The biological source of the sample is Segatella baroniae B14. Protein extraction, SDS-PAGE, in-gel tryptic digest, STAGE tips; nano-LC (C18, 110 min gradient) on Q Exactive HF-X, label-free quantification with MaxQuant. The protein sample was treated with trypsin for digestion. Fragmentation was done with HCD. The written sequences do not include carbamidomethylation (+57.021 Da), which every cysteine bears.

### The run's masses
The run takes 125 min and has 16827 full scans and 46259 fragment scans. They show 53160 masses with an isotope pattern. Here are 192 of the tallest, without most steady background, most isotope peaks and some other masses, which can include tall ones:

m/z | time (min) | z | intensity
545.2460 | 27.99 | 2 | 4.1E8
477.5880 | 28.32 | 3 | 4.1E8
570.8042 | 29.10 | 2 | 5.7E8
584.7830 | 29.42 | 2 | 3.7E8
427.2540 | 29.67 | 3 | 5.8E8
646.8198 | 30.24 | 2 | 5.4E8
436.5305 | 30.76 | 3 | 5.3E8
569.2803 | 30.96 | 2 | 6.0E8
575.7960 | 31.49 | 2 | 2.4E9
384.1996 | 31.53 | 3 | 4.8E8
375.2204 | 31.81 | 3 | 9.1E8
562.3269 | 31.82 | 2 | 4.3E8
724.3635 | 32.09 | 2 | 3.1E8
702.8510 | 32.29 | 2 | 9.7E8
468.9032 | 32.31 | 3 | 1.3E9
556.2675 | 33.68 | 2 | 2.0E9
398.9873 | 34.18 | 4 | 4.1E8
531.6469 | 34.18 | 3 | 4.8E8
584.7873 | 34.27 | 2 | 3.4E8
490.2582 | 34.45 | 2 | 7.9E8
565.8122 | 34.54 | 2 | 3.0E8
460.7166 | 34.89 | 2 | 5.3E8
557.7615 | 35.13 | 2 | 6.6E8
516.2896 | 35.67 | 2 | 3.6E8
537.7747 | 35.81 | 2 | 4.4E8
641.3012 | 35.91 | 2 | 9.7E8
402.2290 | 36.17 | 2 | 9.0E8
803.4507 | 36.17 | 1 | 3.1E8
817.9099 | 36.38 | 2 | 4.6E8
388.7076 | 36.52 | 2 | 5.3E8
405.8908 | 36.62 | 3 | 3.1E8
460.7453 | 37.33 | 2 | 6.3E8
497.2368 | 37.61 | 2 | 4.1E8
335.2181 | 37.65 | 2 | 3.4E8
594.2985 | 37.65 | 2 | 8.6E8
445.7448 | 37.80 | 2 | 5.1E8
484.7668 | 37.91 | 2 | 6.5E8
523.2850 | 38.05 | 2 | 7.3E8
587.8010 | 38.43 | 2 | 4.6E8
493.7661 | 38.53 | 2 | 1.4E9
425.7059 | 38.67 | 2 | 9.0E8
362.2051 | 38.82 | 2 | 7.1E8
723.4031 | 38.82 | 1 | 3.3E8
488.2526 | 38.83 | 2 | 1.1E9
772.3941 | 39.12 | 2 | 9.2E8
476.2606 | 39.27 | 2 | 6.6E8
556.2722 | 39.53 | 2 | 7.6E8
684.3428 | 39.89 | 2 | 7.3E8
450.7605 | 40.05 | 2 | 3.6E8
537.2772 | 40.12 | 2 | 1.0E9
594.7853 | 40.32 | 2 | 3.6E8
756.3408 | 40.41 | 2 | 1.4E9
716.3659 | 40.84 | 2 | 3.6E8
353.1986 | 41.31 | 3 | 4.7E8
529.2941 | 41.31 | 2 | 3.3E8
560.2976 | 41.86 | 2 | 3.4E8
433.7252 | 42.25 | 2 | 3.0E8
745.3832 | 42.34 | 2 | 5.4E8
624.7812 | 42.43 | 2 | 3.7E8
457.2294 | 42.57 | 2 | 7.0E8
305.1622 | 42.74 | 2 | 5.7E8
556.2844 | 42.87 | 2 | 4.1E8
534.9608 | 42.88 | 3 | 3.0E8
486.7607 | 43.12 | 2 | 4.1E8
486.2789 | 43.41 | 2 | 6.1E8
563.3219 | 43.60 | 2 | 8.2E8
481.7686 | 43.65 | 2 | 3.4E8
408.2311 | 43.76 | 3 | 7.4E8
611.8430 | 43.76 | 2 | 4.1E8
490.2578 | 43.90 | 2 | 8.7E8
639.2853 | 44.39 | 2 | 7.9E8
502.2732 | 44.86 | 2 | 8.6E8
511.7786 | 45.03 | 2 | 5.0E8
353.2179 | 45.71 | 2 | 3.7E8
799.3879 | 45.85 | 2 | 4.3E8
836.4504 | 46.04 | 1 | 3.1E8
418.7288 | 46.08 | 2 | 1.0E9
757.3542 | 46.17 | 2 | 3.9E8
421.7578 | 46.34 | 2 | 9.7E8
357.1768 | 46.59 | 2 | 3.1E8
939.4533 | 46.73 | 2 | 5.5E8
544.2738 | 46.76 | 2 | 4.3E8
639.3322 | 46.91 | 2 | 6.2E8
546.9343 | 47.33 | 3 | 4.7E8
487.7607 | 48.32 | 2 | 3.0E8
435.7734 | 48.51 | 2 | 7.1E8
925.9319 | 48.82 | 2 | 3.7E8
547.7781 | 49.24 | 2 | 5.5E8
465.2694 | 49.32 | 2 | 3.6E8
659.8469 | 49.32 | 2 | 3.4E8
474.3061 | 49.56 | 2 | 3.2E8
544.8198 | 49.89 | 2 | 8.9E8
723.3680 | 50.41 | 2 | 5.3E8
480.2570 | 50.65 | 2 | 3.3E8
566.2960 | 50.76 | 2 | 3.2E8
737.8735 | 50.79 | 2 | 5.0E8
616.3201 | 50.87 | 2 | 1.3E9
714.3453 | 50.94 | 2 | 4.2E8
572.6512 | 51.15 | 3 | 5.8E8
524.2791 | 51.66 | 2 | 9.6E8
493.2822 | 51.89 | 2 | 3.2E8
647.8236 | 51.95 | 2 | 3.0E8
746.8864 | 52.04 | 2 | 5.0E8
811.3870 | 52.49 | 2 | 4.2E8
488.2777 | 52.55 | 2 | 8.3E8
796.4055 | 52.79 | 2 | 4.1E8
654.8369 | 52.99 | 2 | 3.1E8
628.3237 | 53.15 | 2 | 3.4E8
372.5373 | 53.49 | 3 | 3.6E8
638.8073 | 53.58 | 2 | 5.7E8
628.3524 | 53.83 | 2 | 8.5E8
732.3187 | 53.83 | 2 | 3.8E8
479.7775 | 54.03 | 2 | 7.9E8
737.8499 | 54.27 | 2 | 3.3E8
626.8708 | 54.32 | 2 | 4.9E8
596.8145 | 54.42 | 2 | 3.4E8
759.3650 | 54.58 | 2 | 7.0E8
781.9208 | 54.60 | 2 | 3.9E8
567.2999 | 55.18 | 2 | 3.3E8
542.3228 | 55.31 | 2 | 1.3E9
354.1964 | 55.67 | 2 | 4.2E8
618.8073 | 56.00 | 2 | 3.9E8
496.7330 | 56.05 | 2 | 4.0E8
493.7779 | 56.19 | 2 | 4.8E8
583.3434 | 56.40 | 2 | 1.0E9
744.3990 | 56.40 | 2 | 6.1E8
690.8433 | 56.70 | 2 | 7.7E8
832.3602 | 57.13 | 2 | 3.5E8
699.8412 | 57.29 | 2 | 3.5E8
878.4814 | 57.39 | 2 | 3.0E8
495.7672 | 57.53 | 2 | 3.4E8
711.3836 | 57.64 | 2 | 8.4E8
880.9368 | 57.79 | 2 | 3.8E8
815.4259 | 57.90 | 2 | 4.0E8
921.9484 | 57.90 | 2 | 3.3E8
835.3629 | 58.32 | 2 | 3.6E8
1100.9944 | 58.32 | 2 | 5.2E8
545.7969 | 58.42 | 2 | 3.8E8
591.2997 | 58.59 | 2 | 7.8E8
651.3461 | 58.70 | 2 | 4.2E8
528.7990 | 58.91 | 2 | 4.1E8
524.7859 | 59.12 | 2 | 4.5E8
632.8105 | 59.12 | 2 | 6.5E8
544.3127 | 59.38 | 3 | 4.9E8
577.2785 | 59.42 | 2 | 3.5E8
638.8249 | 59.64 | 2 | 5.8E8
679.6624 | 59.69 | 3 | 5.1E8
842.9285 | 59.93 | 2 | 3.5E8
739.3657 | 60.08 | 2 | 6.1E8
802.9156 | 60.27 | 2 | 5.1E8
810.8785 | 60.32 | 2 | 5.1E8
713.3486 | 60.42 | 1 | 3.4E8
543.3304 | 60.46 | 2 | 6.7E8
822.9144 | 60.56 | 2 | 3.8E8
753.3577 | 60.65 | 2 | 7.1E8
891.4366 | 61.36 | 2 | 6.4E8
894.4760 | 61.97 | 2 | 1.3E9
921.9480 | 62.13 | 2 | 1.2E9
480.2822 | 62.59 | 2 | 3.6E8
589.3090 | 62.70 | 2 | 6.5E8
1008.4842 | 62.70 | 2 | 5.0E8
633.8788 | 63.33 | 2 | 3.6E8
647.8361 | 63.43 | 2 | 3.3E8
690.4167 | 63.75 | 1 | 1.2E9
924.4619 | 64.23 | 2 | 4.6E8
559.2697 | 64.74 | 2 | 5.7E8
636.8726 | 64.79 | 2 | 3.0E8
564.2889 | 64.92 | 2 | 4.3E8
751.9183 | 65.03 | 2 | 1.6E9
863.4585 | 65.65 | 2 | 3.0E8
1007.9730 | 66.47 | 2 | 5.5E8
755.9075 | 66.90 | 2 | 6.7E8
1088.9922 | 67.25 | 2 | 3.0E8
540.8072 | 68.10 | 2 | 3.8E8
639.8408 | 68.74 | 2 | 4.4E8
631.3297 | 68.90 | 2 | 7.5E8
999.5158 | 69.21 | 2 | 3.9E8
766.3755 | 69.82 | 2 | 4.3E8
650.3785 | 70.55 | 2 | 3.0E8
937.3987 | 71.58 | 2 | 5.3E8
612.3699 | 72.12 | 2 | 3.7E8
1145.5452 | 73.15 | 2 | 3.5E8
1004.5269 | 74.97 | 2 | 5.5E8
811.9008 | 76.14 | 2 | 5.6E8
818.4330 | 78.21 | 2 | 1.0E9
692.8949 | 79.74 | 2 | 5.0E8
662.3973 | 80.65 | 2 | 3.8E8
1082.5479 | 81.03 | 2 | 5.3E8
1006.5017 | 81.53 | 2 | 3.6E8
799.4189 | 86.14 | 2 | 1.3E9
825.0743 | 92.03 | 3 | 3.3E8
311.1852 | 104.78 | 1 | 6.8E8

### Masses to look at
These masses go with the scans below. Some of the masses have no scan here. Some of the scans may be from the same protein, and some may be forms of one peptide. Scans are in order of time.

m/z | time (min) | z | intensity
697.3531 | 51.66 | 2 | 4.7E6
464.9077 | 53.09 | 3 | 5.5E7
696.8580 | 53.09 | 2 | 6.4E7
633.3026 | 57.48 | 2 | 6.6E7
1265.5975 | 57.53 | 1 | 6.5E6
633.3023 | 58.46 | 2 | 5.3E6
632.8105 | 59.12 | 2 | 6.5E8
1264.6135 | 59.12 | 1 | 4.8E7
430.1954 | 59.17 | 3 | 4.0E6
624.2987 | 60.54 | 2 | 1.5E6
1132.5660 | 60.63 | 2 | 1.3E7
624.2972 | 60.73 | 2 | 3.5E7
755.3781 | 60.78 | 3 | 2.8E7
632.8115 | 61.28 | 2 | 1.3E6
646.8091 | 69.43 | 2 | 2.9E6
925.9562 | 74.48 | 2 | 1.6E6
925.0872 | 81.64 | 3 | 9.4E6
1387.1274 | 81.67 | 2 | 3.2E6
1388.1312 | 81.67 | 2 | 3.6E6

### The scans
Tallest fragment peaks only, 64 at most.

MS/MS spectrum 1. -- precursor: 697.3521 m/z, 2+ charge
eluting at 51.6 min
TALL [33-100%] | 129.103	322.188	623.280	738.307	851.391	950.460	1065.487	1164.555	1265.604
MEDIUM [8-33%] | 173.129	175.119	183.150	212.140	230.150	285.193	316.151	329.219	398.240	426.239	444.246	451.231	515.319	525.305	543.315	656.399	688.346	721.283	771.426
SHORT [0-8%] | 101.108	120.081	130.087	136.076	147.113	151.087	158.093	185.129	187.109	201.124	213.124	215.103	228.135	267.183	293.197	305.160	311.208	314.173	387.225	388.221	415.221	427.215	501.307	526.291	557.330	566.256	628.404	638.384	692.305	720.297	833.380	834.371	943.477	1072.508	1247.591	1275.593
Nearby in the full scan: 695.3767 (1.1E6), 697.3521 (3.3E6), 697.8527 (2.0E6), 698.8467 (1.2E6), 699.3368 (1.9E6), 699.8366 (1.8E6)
Assignment: KTVDVLN(deam)GDEFR - near certain, 99%
Protein: Outer membrane protein (PBR_0332, D8DXY3, Segatella baroniae)
Ions assigned:
- 101.108: a1
- 120.081: imm F
- 158.093: y1-NH3
- 173.129: internal-TV-CO
- 175.119: y1
- 187.109: internal-VD-CO
- 201.124: internal-TV
- 212.140: b2-H2O
- 213.124: b2-NH3
- 215.103: internal-VD
- 230.150: b2
- 305.160: y2-NH3
- 311.208: b3-H2O
- 314.173: internal-VDV
- 316.151: internal-TVD
- 322.188: y2
- 329.219: b3
- 415.221: internal-TVDV
- 426.239: b4-H2O
- 427.215: b4-NH3
- 444.246: b4
- 451.231: y3
- 515.319: a5
- 525.305: b5-H2O
- 526.291: b5-NH3
- 543.315: b5
- 566.256: y4
- 623.280: y5
- 628.404: a6
- 638.384: b6-H2O
- 656.399: b6
- 688.346: precursor-H2O 2+
- 720.297: y6-H2O
- 721.283: y6-NH3
- 738.307: y6
- 771.426: b7
- 833.380: y7-H2O
- 834.371: y7-NH3
- 851.391: y7
- 943.477: b9
- 950.460: y8
- 1065.487: y9
- 1072.508: b10
- 1164.555: y10
- 1247.591: y11-H2O
- 1265.604: y11

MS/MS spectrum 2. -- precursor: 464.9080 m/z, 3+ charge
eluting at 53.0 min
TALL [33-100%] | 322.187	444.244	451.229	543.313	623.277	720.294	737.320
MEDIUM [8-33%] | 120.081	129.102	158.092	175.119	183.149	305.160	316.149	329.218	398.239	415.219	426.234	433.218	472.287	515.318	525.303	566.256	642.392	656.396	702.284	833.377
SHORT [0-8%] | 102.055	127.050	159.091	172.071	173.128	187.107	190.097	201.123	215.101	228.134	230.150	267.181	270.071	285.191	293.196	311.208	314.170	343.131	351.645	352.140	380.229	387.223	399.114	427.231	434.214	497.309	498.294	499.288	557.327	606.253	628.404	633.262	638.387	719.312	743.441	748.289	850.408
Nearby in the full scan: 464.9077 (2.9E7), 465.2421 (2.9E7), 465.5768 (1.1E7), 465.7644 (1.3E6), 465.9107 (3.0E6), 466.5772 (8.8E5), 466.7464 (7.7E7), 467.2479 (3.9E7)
Compared with scan 1, this peptide measures about 0.99 Da lighter. The peaks in common include that scan's b4, b5, b6, y1, y2, y3, y4 and y5. Moved by the same mass: scan 1's y6 to 737.320, y7 to 850.408.
Assignment: KTVDVLNGDEFR - near certain, 99%
Protein: Outer membrane protein (PBR_0332, D8DXY3, Segatella baroniae)
Ions assigned:
- 102.055: imm E
- 120.081: imm F
- 158.092: y1-NH3
- 172.071: internal-NG
- 173.128: internal-TV-CO
- 175.119: y1
- 187.107: internal-VD-CO
- 201.123: internal-TV
- 215.101: internal-VD
- 228.134: internal-LN
- 230.150: b2
- 305.160: y2-NH3
- 311.208: b3-H2O
- 314.170: internal-VDV
- 316.149: internal-TVD
- 322.187: y2
- 329.218: b3
- 415.219: internal-TVDV
- 426.234: b4-H2O
- 433.218: y3-H2O
- 444.244: b4
- 451.229: y3
- 515.318: a5
- 525.303: b5-H2O
- 543.313: b5
- 566.256: y4
- 606.253: y5-NH3
- 623.277: y5
- 628.404: a6
- 638.387: b6-H2O
- 656.396: b6
- 719.312: y6-H2O
- 720.294: y6-NH3
- 737.320: y6
- 833.377: y7-NH3
- 850.408: y7

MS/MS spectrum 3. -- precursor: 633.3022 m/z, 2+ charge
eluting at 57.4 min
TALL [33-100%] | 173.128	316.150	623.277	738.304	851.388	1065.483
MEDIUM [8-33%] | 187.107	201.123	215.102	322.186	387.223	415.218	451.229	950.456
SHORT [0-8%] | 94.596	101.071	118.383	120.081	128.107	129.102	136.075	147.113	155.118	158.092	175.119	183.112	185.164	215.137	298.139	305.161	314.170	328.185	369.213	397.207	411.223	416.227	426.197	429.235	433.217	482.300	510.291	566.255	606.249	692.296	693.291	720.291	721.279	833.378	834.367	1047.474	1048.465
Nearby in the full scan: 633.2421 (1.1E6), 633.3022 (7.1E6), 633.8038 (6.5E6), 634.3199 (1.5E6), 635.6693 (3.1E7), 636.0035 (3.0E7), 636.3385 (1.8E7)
Against scan 1, this peptide measures about 128.10 Da lighter. Recurring here: that scan's y2, y3, y4, y5, y6, y7, y8 and y9. Shifted by that mass: that scan's b3 to 201.123 (b2 here), b4 to 316.150 (b3 here), b5 to 415.218 (b4 here).
Assignment: TVDVLN(deam)GDEFR - near certain, 99%
Protein: Outer membrane protein (PBR_0332, D8DXY3, Segatella baroniae)
Ions assigned:
- 120.081: imm F
- 158.092: y1-NH3
- 173.128: a2
- 175.119: y1
- 183.112: b2-H2O
- 187.107: internal-VD-CO
- 201.123: b2
- 215.102: internal-VD
- 298.139: b3-H2O
- 305.161: y2-NH3
- 314.170: internal-VDV
- 316.150: b3
- 322.186: y2
- 328.185: internal-DVL
- 387.223: a4
- 397.207: b4-H2O
- 415.218: b4
- 426.197: y7 2+
- 433.217: y3-H2O
- 451.229: y3
- 510.291: b5-H2O
- 566.255: y4
- 606.249: y5-NH3
- 623.277: y5
- 720.291: y6-H2O
- 721.279: y6-NH3
- 738.304: y6
- 833.378: y7-H2O
- 834.367: y7-NH3
- 851.388: y7
- 950.456: y8
- 1047.474: y9-H2O
- 1048.465: y9-NH3
- 1065.483: y9

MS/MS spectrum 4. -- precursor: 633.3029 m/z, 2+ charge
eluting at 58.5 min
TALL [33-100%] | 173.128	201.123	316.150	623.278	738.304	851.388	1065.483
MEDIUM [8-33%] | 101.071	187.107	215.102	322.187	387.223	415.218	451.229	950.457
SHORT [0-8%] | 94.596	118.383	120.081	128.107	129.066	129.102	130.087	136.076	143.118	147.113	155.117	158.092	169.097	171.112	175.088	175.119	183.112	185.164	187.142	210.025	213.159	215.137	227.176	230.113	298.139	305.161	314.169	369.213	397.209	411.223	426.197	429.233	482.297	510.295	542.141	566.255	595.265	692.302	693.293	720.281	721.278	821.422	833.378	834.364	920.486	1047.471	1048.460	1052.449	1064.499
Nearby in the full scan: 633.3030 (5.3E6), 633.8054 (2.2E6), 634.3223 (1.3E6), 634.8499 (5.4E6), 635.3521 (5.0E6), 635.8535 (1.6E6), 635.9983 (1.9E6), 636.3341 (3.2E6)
The same precursor as scan 3. Recurring here: that scan's y3, y4, y5, y6, y7, y7 2+, y8 and y9.
Assignment: TVDVLN(deam)GDEFR - near certain, 99%
Protein: Outer membrane protein (PBR_0332, D8DXY3, Segatella baroniae)
Ions assigned:
- 120.081: imm F
- 158.092: y1-NH3
- 173.128: a2
- 175.119: y1
- 183.112: b2-H2O
- 185.164: internal-VL-CO
- 187.107: internal-VD-CO
- 201.123: b2
- 213.159: internal-VL
- 215.102: internal-VD
- 298.139: b3-H2O
- 305.161: y2-NH3
- 314.169: internal-VDV
- 316.150: b3
- 322.187: y2
- 387.223: a4
- 397.209: b4-H2O
- 415.218: b4
- 426.197: y7 2+
- 451.229: y3
- 510.295: b5-H2O
- 566.255: y4
- 623.278: y5
- 721.278: y6-NH3
- 738.304: y6
- 833.378: y7-H2O
- 834.364: y7-NH3
- 851.388: y7
- 950.457: y8
- 1047.471: y9-H2O
- 1048.460: y9-NH3
- 1065.483: y9

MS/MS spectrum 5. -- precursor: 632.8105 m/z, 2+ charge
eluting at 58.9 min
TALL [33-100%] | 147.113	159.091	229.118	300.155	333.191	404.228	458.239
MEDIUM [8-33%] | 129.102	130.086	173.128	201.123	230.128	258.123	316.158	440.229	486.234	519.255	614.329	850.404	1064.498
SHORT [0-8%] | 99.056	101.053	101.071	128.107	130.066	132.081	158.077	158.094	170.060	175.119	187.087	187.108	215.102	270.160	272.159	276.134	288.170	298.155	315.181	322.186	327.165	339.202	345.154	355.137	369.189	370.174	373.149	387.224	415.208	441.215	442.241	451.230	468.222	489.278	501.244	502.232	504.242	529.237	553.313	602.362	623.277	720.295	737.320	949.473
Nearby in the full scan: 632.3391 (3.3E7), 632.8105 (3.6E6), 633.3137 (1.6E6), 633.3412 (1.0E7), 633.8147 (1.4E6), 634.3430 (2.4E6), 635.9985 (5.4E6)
Against scan 3, this peptide measures about 0.98 Da lighter. Shared peaks include scan 3's b2, y1, y2, y3 and y5. Moved by the same mass: scan 3's y6 to 737.320, y7 to 850.404, y8 to 949.473, y9 to 1064.498.
Assignment: TVDVLNGDEFR - very likely, 90%
Protein: Outer membrane protein (PBR_0332, D8DXY3, Segatella baroniae)
Ions assigned:
- 158.094: y1-NH3
- 173.128: a2
- 175.119: y1
- 201.123: b2
- 322.186: y2
- 451.230: y3
- 623.277: y5
- 720.295: y6-NH3
- 737.320: y6
- 850.404: y7
- 949.473: y8
- 1064.498: y9

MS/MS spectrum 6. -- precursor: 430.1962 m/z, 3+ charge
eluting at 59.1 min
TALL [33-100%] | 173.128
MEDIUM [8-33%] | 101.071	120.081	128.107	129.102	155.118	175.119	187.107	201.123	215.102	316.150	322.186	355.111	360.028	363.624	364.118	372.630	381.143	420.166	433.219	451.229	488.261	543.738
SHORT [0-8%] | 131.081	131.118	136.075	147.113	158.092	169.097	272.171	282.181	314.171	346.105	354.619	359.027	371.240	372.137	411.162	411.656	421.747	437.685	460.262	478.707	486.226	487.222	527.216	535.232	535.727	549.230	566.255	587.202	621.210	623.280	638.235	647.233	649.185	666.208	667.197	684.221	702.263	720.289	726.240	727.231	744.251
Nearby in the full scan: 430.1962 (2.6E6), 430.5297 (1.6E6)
Against scan 5, the neutral mass is about 23.96 Da heavier. The peaks in common include scan 5's b2, y1, y2 and y3. Shifted by that mass: that scan's y5 to 647.233.
Assignment: TVDVLNGDEFR and an aluminium ion in place of three protons (+23.958 Da), position not fixed by the fragments - very likely, 90%
Protein: Outer membrane protein (PBR_0332, D8DXY3, Segatella baroniae)
Ions assigned:
- 120.081: imm F
- 158.092: y1-NH3
- 173.128: a2
- 175.119: y1
- 187.107: internal-VD-CO
- 201.123: b2
- 215.102: internal-VD
- 314.171: internal-VDV
- 316.150: b3
- 322.186: y2
- 372.137: y6-H2O 2+
- 372.630: y6-NH3 2+
- 381.143: y6 2+
- 433.219: y3-H2O
- 437.685: y7 2+
- 451.229: y3
- 478.707: y8-NH3 2+
- 487.222: y8 2+
- 535.727: y9-H2O 2+
- 647.233: y5
- 744.251: y6-NH3

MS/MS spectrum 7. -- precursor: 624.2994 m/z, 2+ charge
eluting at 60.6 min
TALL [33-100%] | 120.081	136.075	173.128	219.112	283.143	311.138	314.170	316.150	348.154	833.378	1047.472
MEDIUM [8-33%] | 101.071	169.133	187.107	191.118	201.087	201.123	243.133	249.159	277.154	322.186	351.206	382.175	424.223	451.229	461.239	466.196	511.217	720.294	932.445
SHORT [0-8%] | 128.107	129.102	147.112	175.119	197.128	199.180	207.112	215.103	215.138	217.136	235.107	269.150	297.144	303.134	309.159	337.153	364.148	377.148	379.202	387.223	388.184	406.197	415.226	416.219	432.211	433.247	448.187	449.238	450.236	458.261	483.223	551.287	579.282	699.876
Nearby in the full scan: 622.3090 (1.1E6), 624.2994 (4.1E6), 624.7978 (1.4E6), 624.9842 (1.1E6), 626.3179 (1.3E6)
Against scan 5, the neutral mass is about 17.02 Da lighter. Shared peaks include scan 5's b2, y1, y2 and y3. Moved by the same mass: that scan's y6 to 720.294, y7 to 833.378, y8 to 932.445, y9 to 1047.472.
Assignment: TVDVLN(-nh3)GDEFR - likely, 70%; else anything else - long shot, 30%
Protein: Outer membrane protein (PBR_0332, D8DXY3, Segatella baroniae), if the peptide is right
Ions assigned:
- 120.081: imm F
- 173.128: a2
- 175.119: y1
- 201.123: b2
- 303.134: y5-H2O 2+
- 314.170: internal-VDV
- 316.150: b3
- 322.186: y2
- 451.229: y3
- 720.294: y6
- 833.378: y7
- 932.445: y8
- 1047.472: y9

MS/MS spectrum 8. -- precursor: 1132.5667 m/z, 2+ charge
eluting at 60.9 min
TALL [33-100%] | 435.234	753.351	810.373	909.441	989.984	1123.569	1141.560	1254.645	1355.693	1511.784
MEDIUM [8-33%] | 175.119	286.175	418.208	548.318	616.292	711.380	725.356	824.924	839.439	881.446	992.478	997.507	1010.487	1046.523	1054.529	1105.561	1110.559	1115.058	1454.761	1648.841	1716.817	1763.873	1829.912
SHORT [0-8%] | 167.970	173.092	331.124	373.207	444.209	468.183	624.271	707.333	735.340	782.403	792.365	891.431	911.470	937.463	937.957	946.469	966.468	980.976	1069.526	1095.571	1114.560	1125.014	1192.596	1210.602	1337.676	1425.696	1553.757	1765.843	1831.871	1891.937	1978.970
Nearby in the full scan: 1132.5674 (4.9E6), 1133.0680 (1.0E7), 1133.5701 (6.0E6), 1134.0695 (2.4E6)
Assignment: TAISQDHGVTISGSAGAYLPYR - near certain, 99%
Protein: Outer membrane protein (PBR_0332, D8DXY3, Segatella baroniae)
Ions assigned:
- 173.092: b2
- 175.119: y1
- 286.175: b3
- 331.124: internal-SQD
- 373.207: b4
- 418.208: y3-NH3
- 435.234: y3
- 444.209: internal-ISQD
- 468.183: internal-SQDH
- 548.318: y4
- 616.292: b6
- 711.380: y5
- 725.356: a7
- 735.340: b7-H2O
- 753.351: b7
- 792.365: b8-H2O
- 810.373: b8
- 824.924: y16 2+
- 839.439: y7
- 881.446: a9
- 891.431: b9-H2O
- 909.441: b9
- 937.463: y18-H2O 2+
- 937.957: y18-NH3 2+
- 946.469: y18 2+
- 980.976: y19-H2O 2+
- 989.984: y19 2+
- 992.478: b10-H2O
- 997.507: y9
- 1010.487: b10
- 1046.523: y20 2+
- 1054.529: y10
- 1095.571: a11
- 1105.561: b11-H2O
- 1123.569: b11
- 1141.560: y11
- 1192.596: b12-H2O
- 1210.602: b12
- 1254.645: y12
- 1337.676: y13-H2O
- 1355.693: y13
- 1425.696: b15
- 1454.761: y14
- 1511.784: y15
- 1553.757: b17
- 1648.841: y16
- 1716.817: b18
- 1763.873: y17
- 1829.912: b19
- 1891.937: y18
- 1978.970: y19

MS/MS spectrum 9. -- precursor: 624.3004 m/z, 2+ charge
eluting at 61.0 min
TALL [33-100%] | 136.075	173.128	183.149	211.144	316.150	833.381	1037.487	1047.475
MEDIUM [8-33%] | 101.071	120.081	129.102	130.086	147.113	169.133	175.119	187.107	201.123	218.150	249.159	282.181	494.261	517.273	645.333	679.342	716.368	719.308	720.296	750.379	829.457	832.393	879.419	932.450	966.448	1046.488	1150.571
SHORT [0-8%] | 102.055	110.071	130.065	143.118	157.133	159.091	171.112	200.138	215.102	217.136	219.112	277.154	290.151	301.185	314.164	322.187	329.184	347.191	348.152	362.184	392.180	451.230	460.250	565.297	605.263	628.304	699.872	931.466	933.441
Relative to scan 5, this peptide measures about 17.02 Da lighter. The peaks in common include that scan's b2, y1, y2 and y3. Moved by the same mass: that scan's y6 to 720.296, y7 to 833.381, y8 to 932.450, y9 to 1047.475.
Assignment: TVDVLN(-nh3)GDEFR - likely, 70%; else anything else - long shot, 30%
Protein: Outer membrane protein (PBR_0332, D8DXY3, Segatella baroniae), if the peptide is right
Ions assigned:
- 102.055: imm E
- 120.081: imm F
- 173.128: a2
- 175.119: y1
- 201.123: b2
- 316.150: b3
- 322.187: y2
- 451.230: y3
- 605.263: y5-H2O
- 720.296: y6
- 833.381: y7
- 932.450: y8
- 1047.475: y9

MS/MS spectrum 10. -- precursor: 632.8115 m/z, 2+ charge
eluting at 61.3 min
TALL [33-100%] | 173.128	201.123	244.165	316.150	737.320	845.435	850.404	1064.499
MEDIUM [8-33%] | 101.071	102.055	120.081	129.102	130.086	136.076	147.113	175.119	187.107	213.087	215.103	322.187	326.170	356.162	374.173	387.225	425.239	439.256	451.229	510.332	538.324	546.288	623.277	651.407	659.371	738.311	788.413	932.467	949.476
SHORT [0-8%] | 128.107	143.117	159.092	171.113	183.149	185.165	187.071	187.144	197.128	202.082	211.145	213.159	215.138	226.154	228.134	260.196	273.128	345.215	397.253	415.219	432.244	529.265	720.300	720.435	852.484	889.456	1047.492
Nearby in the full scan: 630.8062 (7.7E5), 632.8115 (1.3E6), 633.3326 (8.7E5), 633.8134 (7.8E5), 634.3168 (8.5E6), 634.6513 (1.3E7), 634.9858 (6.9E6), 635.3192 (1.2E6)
The same precursor as scan 5, but 2 min later. Recurring here: scan 5's y1, y2, y3, y5, y6, y7, y8 and y9.
Assignment: TVDVLNGDEFR - near certain, 99%
Protein: Outer membrane protein (PBR_0332, D8DXY3, Segatella baroniae)
Ions assigned:
- 102.055: imm E
- 120.081: imm F
- 173.128: a2
- 175.119: y1
- 185.165: internal-VL-CO
- 187.107: internal-VD-CO
- 201.123: b2
- 213.159: internal-VL
- 215.103: internal-VD
- 228.134: internal-LN
- 316.150: b3
- 322.187: y2
- 387.225: a4
- 415.219: b4
- 451.229: y3
- 623.277: y5
- 720.300: y6-NH3
- 737.320: y6
- 850.404: y7
- 949.476: y8
- 1064.499: y9

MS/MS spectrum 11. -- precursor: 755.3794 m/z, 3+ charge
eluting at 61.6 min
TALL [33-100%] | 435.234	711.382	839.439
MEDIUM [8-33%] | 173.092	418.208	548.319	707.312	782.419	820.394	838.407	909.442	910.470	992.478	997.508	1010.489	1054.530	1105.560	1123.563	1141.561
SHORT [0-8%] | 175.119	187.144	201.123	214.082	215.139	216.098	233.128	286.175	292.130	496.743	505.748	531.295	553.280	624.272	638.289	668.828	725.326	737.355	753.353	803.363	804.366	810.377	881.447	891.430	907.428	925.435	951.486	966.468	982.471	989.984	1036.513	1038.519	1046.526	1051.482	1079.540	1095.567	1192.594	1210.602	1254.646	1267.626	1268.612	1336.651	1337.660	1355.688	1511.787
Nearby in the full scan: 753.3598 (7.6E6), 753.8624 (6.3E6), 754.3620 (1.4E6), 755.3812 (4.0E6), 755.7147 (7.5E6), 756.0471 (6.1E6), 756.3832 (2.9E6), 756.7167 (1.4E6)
Same neutral mass as scan 8, at another charge. Shared peaks include that scan's y9, y10, y11, y12, y13, y15, y19 2+ and y20 2+.
Assignment: TAISQDHGVTISGSAGAYLPYR - near certain, 99%
Protein: Outer membrane protein (PBR_0332, D8DXY3, Segatella baroniae)
Ions assigned:
- 173.092: b2
- 175.119: y1
- 187.144: internal-TI-CO
- 201.123: internal-IS
- 215.139: internal-TI
- 216.098: internal-SQ
- 286.175: b3
- 292.130: internal-GAY
- 418.208: y3-NH3
- 435.234: y3
- 496.743: b10-H2O 2+
- 505.748: b10 2+
- 531.295: y4-NH3
- 548.319: y4
- 553.280: b11-H2O 2+
- 668.828: b14-H2O 2+
- 711.382: y5
- 753.353: b7
- 782.419: y6
- 810.377: b8
- 839.439: y7
- 881.447: a9
- 891.430: b9-H2O
- 909.442: b9
- 910.470: y8
- 989.984: y19 2+
- 992.478: b10-H2O
- 997.508: y9
- 1010.489: b10
- 1036.513: y10-H2O
- 1046.526: y20 2+
- 1054.530: y10
- 1105.560: b11-H2O
- 1123.563: b11
- 1141.561: y11
- 1192.594: b12-H2O
- 1210.602: b12
- 1254.646: y12
- 1267.626: b13
- 1336.651: b14-H2O
- 1337.660: b14-H2O 13C
- 1355.688: y13
- 1511.787: y15

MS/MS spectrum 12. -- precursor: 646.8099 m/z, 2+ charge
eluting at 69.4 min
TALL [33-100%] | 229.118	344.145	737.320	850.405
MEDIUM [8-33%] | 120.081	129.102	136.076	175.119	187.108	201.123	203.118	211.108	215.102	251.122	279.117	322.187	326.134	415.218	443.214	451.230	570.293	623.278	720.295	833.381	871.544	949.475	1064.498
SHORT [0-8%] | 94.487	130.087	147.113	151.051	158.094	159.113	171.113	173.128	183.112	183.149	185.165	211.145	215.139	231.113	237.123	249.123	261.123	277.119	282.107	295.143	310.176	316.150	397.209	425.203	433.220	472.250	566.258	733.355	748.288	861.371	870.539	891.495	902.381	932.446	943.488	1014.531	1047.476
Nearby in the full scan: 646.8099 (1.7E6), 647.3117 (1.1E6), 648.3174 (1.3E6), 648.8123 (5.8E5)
Assignment: (fo)-TVDVLNGDEFR - toss-up, 50%; else T(fo)VDVLNGDEFR - long shot, 35%; else anything else - long shot, 15%
Protein: Outer membrane protein (PBR_0332, D8DXY3, Segatella baroniae)
Ions assigned (first sequence):
- 120.081: imm F
- 158.094: y1-NH3
- 175.119: y1
- 187.108: internal-VD-CO
- 201.123: a2
- 211.108: b2-H2O
- 215.102: internal-VD
- 229.118: b2
- 249.123: internal-EF-CO
- 277.119: internal-EF
- 316.150: a3
- 322.187: y2
- 326.134: b3-H2O
- 344.145: b3
- 415.218: a4
- 425.203: b4-H2O
- 433.220: y3-H2O
- 443.214: b4
- 451.230: y3
- 566.258: y4
- 623.278: y5
- 720.295: y6-NH3
- 737.320: y6
- 833.381: y7-NH3
- 850.405: y7
- 932.446: y8-NH3
- 949.475: y8
- 1047.476: y9-NH3
- 1064.498: y9

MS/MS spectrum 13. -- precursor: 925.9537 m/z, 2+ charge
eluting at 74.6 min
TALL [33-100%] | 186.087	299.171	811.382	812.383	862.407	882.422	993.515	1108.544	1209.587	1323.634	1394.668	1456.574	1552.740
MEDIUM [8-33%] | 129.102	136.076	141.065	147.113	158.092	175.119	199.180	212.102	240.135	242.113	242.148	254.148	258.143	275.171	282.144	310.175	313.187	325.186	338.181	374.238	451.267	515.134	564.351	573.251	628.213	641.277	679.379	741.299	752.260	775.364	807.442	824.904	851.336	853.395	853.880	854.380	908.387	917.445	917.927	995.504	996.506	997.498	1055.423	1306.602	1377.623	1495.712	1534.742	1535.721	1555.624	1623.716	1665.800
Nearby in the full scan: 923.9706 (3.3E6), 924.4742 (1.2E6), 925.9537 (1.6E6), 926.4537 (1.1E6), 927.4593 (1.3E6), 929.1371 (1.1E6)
Assignment: NALGTANTDWQDLIYR - near certain, 99%
Protein: Outer membrane protein (PBR_0332, D8DXY3, Segatella baroniae)
Ions assigned:
- 136.076: imm Y
- 158.092: a2
- 175.119: y1
- 186.087: b2
- 242.148: internal-ALG
- 282.144: b3-NH3
- 299.171: b3
- 338.181: y2
- 451.267: y3
- 564.351: y4
- 679.379: y5
- 807.442: y6
- 824.904: y14-NH3 2+
- 917.445: precursor-NH3 2+
- 993.515: y7
- 1108.544: y8
- 1209.587: y9
- 1306.602: y10-NH3
- 1323.634: y10
- 1394.668: y11
- 1495.712: y12
- 1534.742: y13-H2O
- 1535.721: y13-NH3
- 1552.740: y13

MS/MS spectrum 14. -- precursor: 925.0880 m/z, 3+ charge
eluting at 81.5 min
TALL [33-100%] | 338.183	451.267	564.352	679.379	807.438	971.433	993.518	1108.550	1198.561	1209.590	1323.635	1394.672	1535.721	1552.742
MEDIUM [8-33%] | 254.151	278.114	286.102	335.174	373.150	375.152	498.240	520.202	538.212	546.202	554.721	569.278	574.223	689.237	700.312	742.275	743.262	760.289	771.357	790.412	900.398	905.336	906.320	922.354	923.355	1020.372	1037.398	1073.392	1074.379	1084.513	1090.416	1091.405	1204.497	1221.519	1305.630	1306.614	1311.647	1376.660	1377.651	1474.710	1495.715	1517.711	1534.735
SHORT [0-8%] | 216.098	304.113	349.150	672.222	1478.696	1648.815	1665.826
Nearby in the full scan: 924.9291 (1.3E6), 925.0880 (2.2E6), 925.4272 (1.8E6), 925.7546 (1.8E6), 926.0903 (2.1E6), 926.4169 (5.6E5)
Relative to scan 13, this peptide measures about 922.35 Da heavier. Shared peaks include scan 13's y6, y7, y8, y9, y10, y11, y12 and y13. Moved by the same mass: scan 13's b3 to 1221.519 (b11 here).
Assignment: WGENSDAYNALGTANTDWQDLIYR - near certain, 99%
Protein: Outer membrane protein (PBR_0332, D8DXY3, Segatella baroniae)
Ions assigned:
- 216.098: internal-NT
- 278.114: internal-YN
- 338.183: y2
- 349.150: internal-AYN
- 373.150: b3
- 451.267: y3
- 564.352: y4
- 574.223: b5
- 672.222: b6-NH3
- 679.379: y5
- 742.275: b7-H2O
- 743.262: b7-NH3
- 760.289: b7
- 790.412: y6-NH3
- 807.438: y6
- 905.336: b8-H2O
- 906.320: b8-NH3
- 923.355: b8
- 993.518: y7
- 1020.372: b9-NH3
- 1037.398: b9
- 1090.416: b10-H2O
- 1091.405: b10-NH3
- 1108.550: y8
- 1204.497: b11-NH3
- 1209.590: y9
- 1221.519: b11
- 1305.630: y10-H2O
- 1306.614: y10-NH3
- 1323.635: y10
- 1376.660: y11-H2O
- 1377.651: y11-NH3
- 1394.672: y11
- 1478.696: y12-NH3
- 1495.715: y12
- 1534.735: y13-H2O
- 1535.721: y13-NH3
- 1552.742: y13
- 1665.826: y14
Likely co-fragmented peptide: SSEAYLNLAEAMAYMGK, charge 2, m/z 924.92; its peaks: b3 304.113, y3 335.174, b4 375.152, y4 498.240, b5 538.212, y5 569.278, y6 700.312, y7 771.357, y8 900.398, y9 971.433, y10 1084.513, y11 1198.561, y12 1311.647, y13 1474.710

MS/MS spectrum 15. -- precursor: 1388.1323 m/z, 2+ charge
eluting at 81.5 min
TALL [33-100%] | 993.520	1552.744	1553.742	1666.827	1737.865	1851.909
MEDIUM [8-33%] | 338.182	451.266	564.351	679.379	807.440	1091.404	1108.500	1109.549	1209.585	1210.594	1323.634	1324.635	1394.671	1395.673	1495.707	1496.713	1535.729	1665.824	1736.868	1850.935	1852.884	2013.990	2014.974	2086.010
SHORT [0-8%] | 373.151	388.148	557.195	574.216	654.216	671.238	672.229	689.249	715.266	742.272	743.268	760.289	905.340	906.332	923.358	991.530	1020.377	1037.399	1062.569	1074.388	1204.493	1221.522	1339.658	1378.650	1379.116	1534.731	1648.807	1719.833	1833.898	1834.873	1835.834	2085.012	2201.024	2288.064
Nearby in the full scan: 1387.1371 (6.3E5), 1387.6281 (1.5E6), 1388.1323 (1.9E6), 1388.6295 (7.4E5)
Assignment: WGENSDAYNALGTANTDWQDLIYR at M+2 - near certain, 99%
Protein: Outer membrane protein (PBR_0332, D8DXY3, Segatella baroniae)
Ions assigned:
- 338.182: y2
- 373.151: b3
- 388.148: internal-GENS
- 451.266: y3
- 557.195: b5-NH3
- 564.351: y4
- 574.216: b5
- 671.238: b6-H2O
- 672.229: b6-NH3
- 679.379: y5
- 689.249: b6
- 742.272: b7-H2O
- 743.268: b7-NH3
- 760.289: b7
- 807.440: y6
- 905.340: b8-H2O
- 906.332: b8-NH3
- 923.358: b8
- 993.520: y7
- 1020.377: b9-NH3
- 1037.399: b9
- 1091.404: b10-NH3
- 1204.493: b11-NH3
- 1209.585: y9
- 1210.594: y9 13C
- 1221.522: b11
- 1323.634: y10
- 1324.635: y10 13C
- 1394.671: y11
- 1395.673: y11 13C
- 1495.707: y12
- 1496.713: y12 13C
- 1534.731: y13-H2O
- 1535.729: y13-NH3
- 1552.744: y13
- 1553.742: y13 13C
- 1648.807: y14-NH3
- 1665.824: y14
- 1666.827: y14 13C
- 1719.833: y15-NH3
- 1736.868: y15
- 1737.865: y15 13C
- 1833.898: y16-NH3
- 1850.935: y16
- 2013.990: y17
- 2085.012: y18
- 2086.010: y18 13C

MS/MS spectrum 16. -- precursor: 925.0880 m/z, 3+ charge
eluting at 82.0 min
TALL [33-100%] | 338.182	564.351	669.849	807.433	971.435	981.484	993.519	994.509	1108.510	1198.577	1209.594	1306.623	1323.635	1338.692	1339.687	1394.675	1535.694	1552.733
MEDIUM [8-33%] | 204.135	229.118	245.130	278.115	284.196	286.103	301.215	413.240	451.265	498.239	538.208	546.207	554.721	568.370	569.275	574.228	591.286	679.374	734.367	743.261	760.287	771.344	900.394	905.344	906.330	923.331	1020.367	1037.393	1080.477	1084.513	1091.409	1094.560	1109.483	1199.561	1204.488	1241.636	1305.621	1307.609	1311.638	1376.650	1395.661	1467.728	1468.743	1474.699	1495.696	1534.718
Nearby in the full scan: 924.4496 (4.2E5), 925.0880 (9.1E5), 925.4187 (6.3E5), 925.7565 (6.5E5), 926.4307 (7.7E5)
Same precursor as scan 14 and at about the same time. The peaks in common include scan 14's y5, y6, y7, y9, y10, y11, y12 and y13.
Assignment: WGENSDAYNALGTANTDWQDLIYR - near certain, 98%
Protein: Outer membrane protein (PBR_0332, D8DXY3, Segatella baroniae)
Ions assigned:
- 229.118: internal-DL
- 278.115: internal-YN
- 338.182: y2
- 451.265: y3
- 564.351: y4
- 574.228: b5
- 679.374: y5
- 743.261: b7-NH3
- 760.287: b7
- 807.433: y6
- 905.344: b8-H2O
- 906.330: b8-NH3
- 993.519: y7
- 1020.367: b9-NH3
- 1037.393: b9
- 1091.409: b10-NH3
- 1204.488: b11-NH3
- 1209.594: y9
- 1305.621: y10-H2O
- 1306.623: y10-NH3
- 1323.635: y10
- 1376.650: y11-H2O
- 1394.675: y11
- 1495.696: y12
- 1534.718: y13-H2O
- 1535.694: y13-NH3
- 1552.733: y13
Likely co-fragmented peptide: SSEAYLNLAEAMAYMGK, charge 2, m/z 924.93; its peaks: y2 204.135, y4 498.239, y5 569.275, y8 900.394, y9 971.435, y10 1084.513, y12 1311.638, y13 1474.699

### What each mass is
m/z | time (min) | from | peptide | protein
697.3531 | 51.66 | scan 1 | KTVDVLN(deam)GDEFR | Outer membrane protein (D8DXY3)
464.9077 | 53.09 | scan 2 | KTVDVLNGDEFR | Outer membrane protein (D8DXY3)
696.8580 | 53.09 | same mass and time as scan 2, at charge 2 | KTVDVLNGDEFR | Outer membrane protein (D8DXY3)
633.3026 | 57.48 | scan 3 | TVDVLN(deam)GDEFR | Outer membrane protein (D8DXY3)
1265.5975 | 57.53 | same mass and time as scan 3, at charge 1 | TVDVLN(deam)GDEFR | Outer membrane protein (D8DXY3)
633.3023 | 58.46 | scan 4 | TVDVLN(deam)GDEFR | Outer membrane protein (D8DXY3)
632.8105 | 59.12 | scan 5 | TVDVLNGDEFR | Outer membrane protein (D8DXY3)
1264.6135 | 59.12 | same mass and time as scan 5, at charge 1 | TVDVLNGDEFR | Outer membrane protein (D8DXY3)
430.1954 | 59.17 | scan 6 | TVDVLNGDEFR with an aluminium ion in place of three protons (+23.958 Da); the site is not settled | Outer membrane protein (D8DXY3)
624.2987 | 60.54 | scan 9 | TVDVLN(-nh3)GDEFR (uncertain) | Outer membrane protein (D8DXY3), if the peptide is right
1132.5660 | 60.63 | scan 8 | TAISQDHGVTISGSAGAYLPYR | Outer membrane protein (D8DXY3)
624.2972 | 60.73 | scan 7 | TVDVLN(-nh3)GDEFR (uncertain) | Outer membrane protein (D8DXY3), if the peptide is right
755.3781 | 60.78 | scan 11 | TAISQDHGVTISGSAGAYLPYR | Outer membrane protein (D8DXY3)
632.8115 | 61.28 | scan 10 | TVDVLNGDEFR | Outer membrane protein (D8DXY3)
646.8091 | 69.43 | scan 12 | (fo)-TVDVLNGDEFR (site uncertain) | Outer membrane protein (D8DXY3)
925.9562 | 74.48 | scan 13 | NALGTANTDWQDLIYR | Outer membrane protein (D8DXY3)
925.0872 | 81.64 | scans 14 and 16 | WGENSDAYNALGTANTDWQDLIYR | Outer membrane protein (D8DXY3)
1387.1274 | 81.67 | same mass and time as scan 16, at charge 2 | WGENSDAYNALGTANTDWQDLIYR | Outer membrane protein (D8DXY3)
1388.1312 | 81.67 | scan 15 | WGENSDAYNALGTANTDWQDLIYR at M+2 | Outer membrane protein (D8DXY3)

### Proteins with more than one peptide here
- Scans 1, 2, 3, 4, 5, 6, 8, 10, 11, 12, 13, 14, 15 and 16: 5 peptides of Outer membrane protein (PBR_0332, D8DXY3, Segatella baroniae). These scans cover residues 260-271 and 278-323 of its 1030 residues. Scans 7 and 9 may belong here too.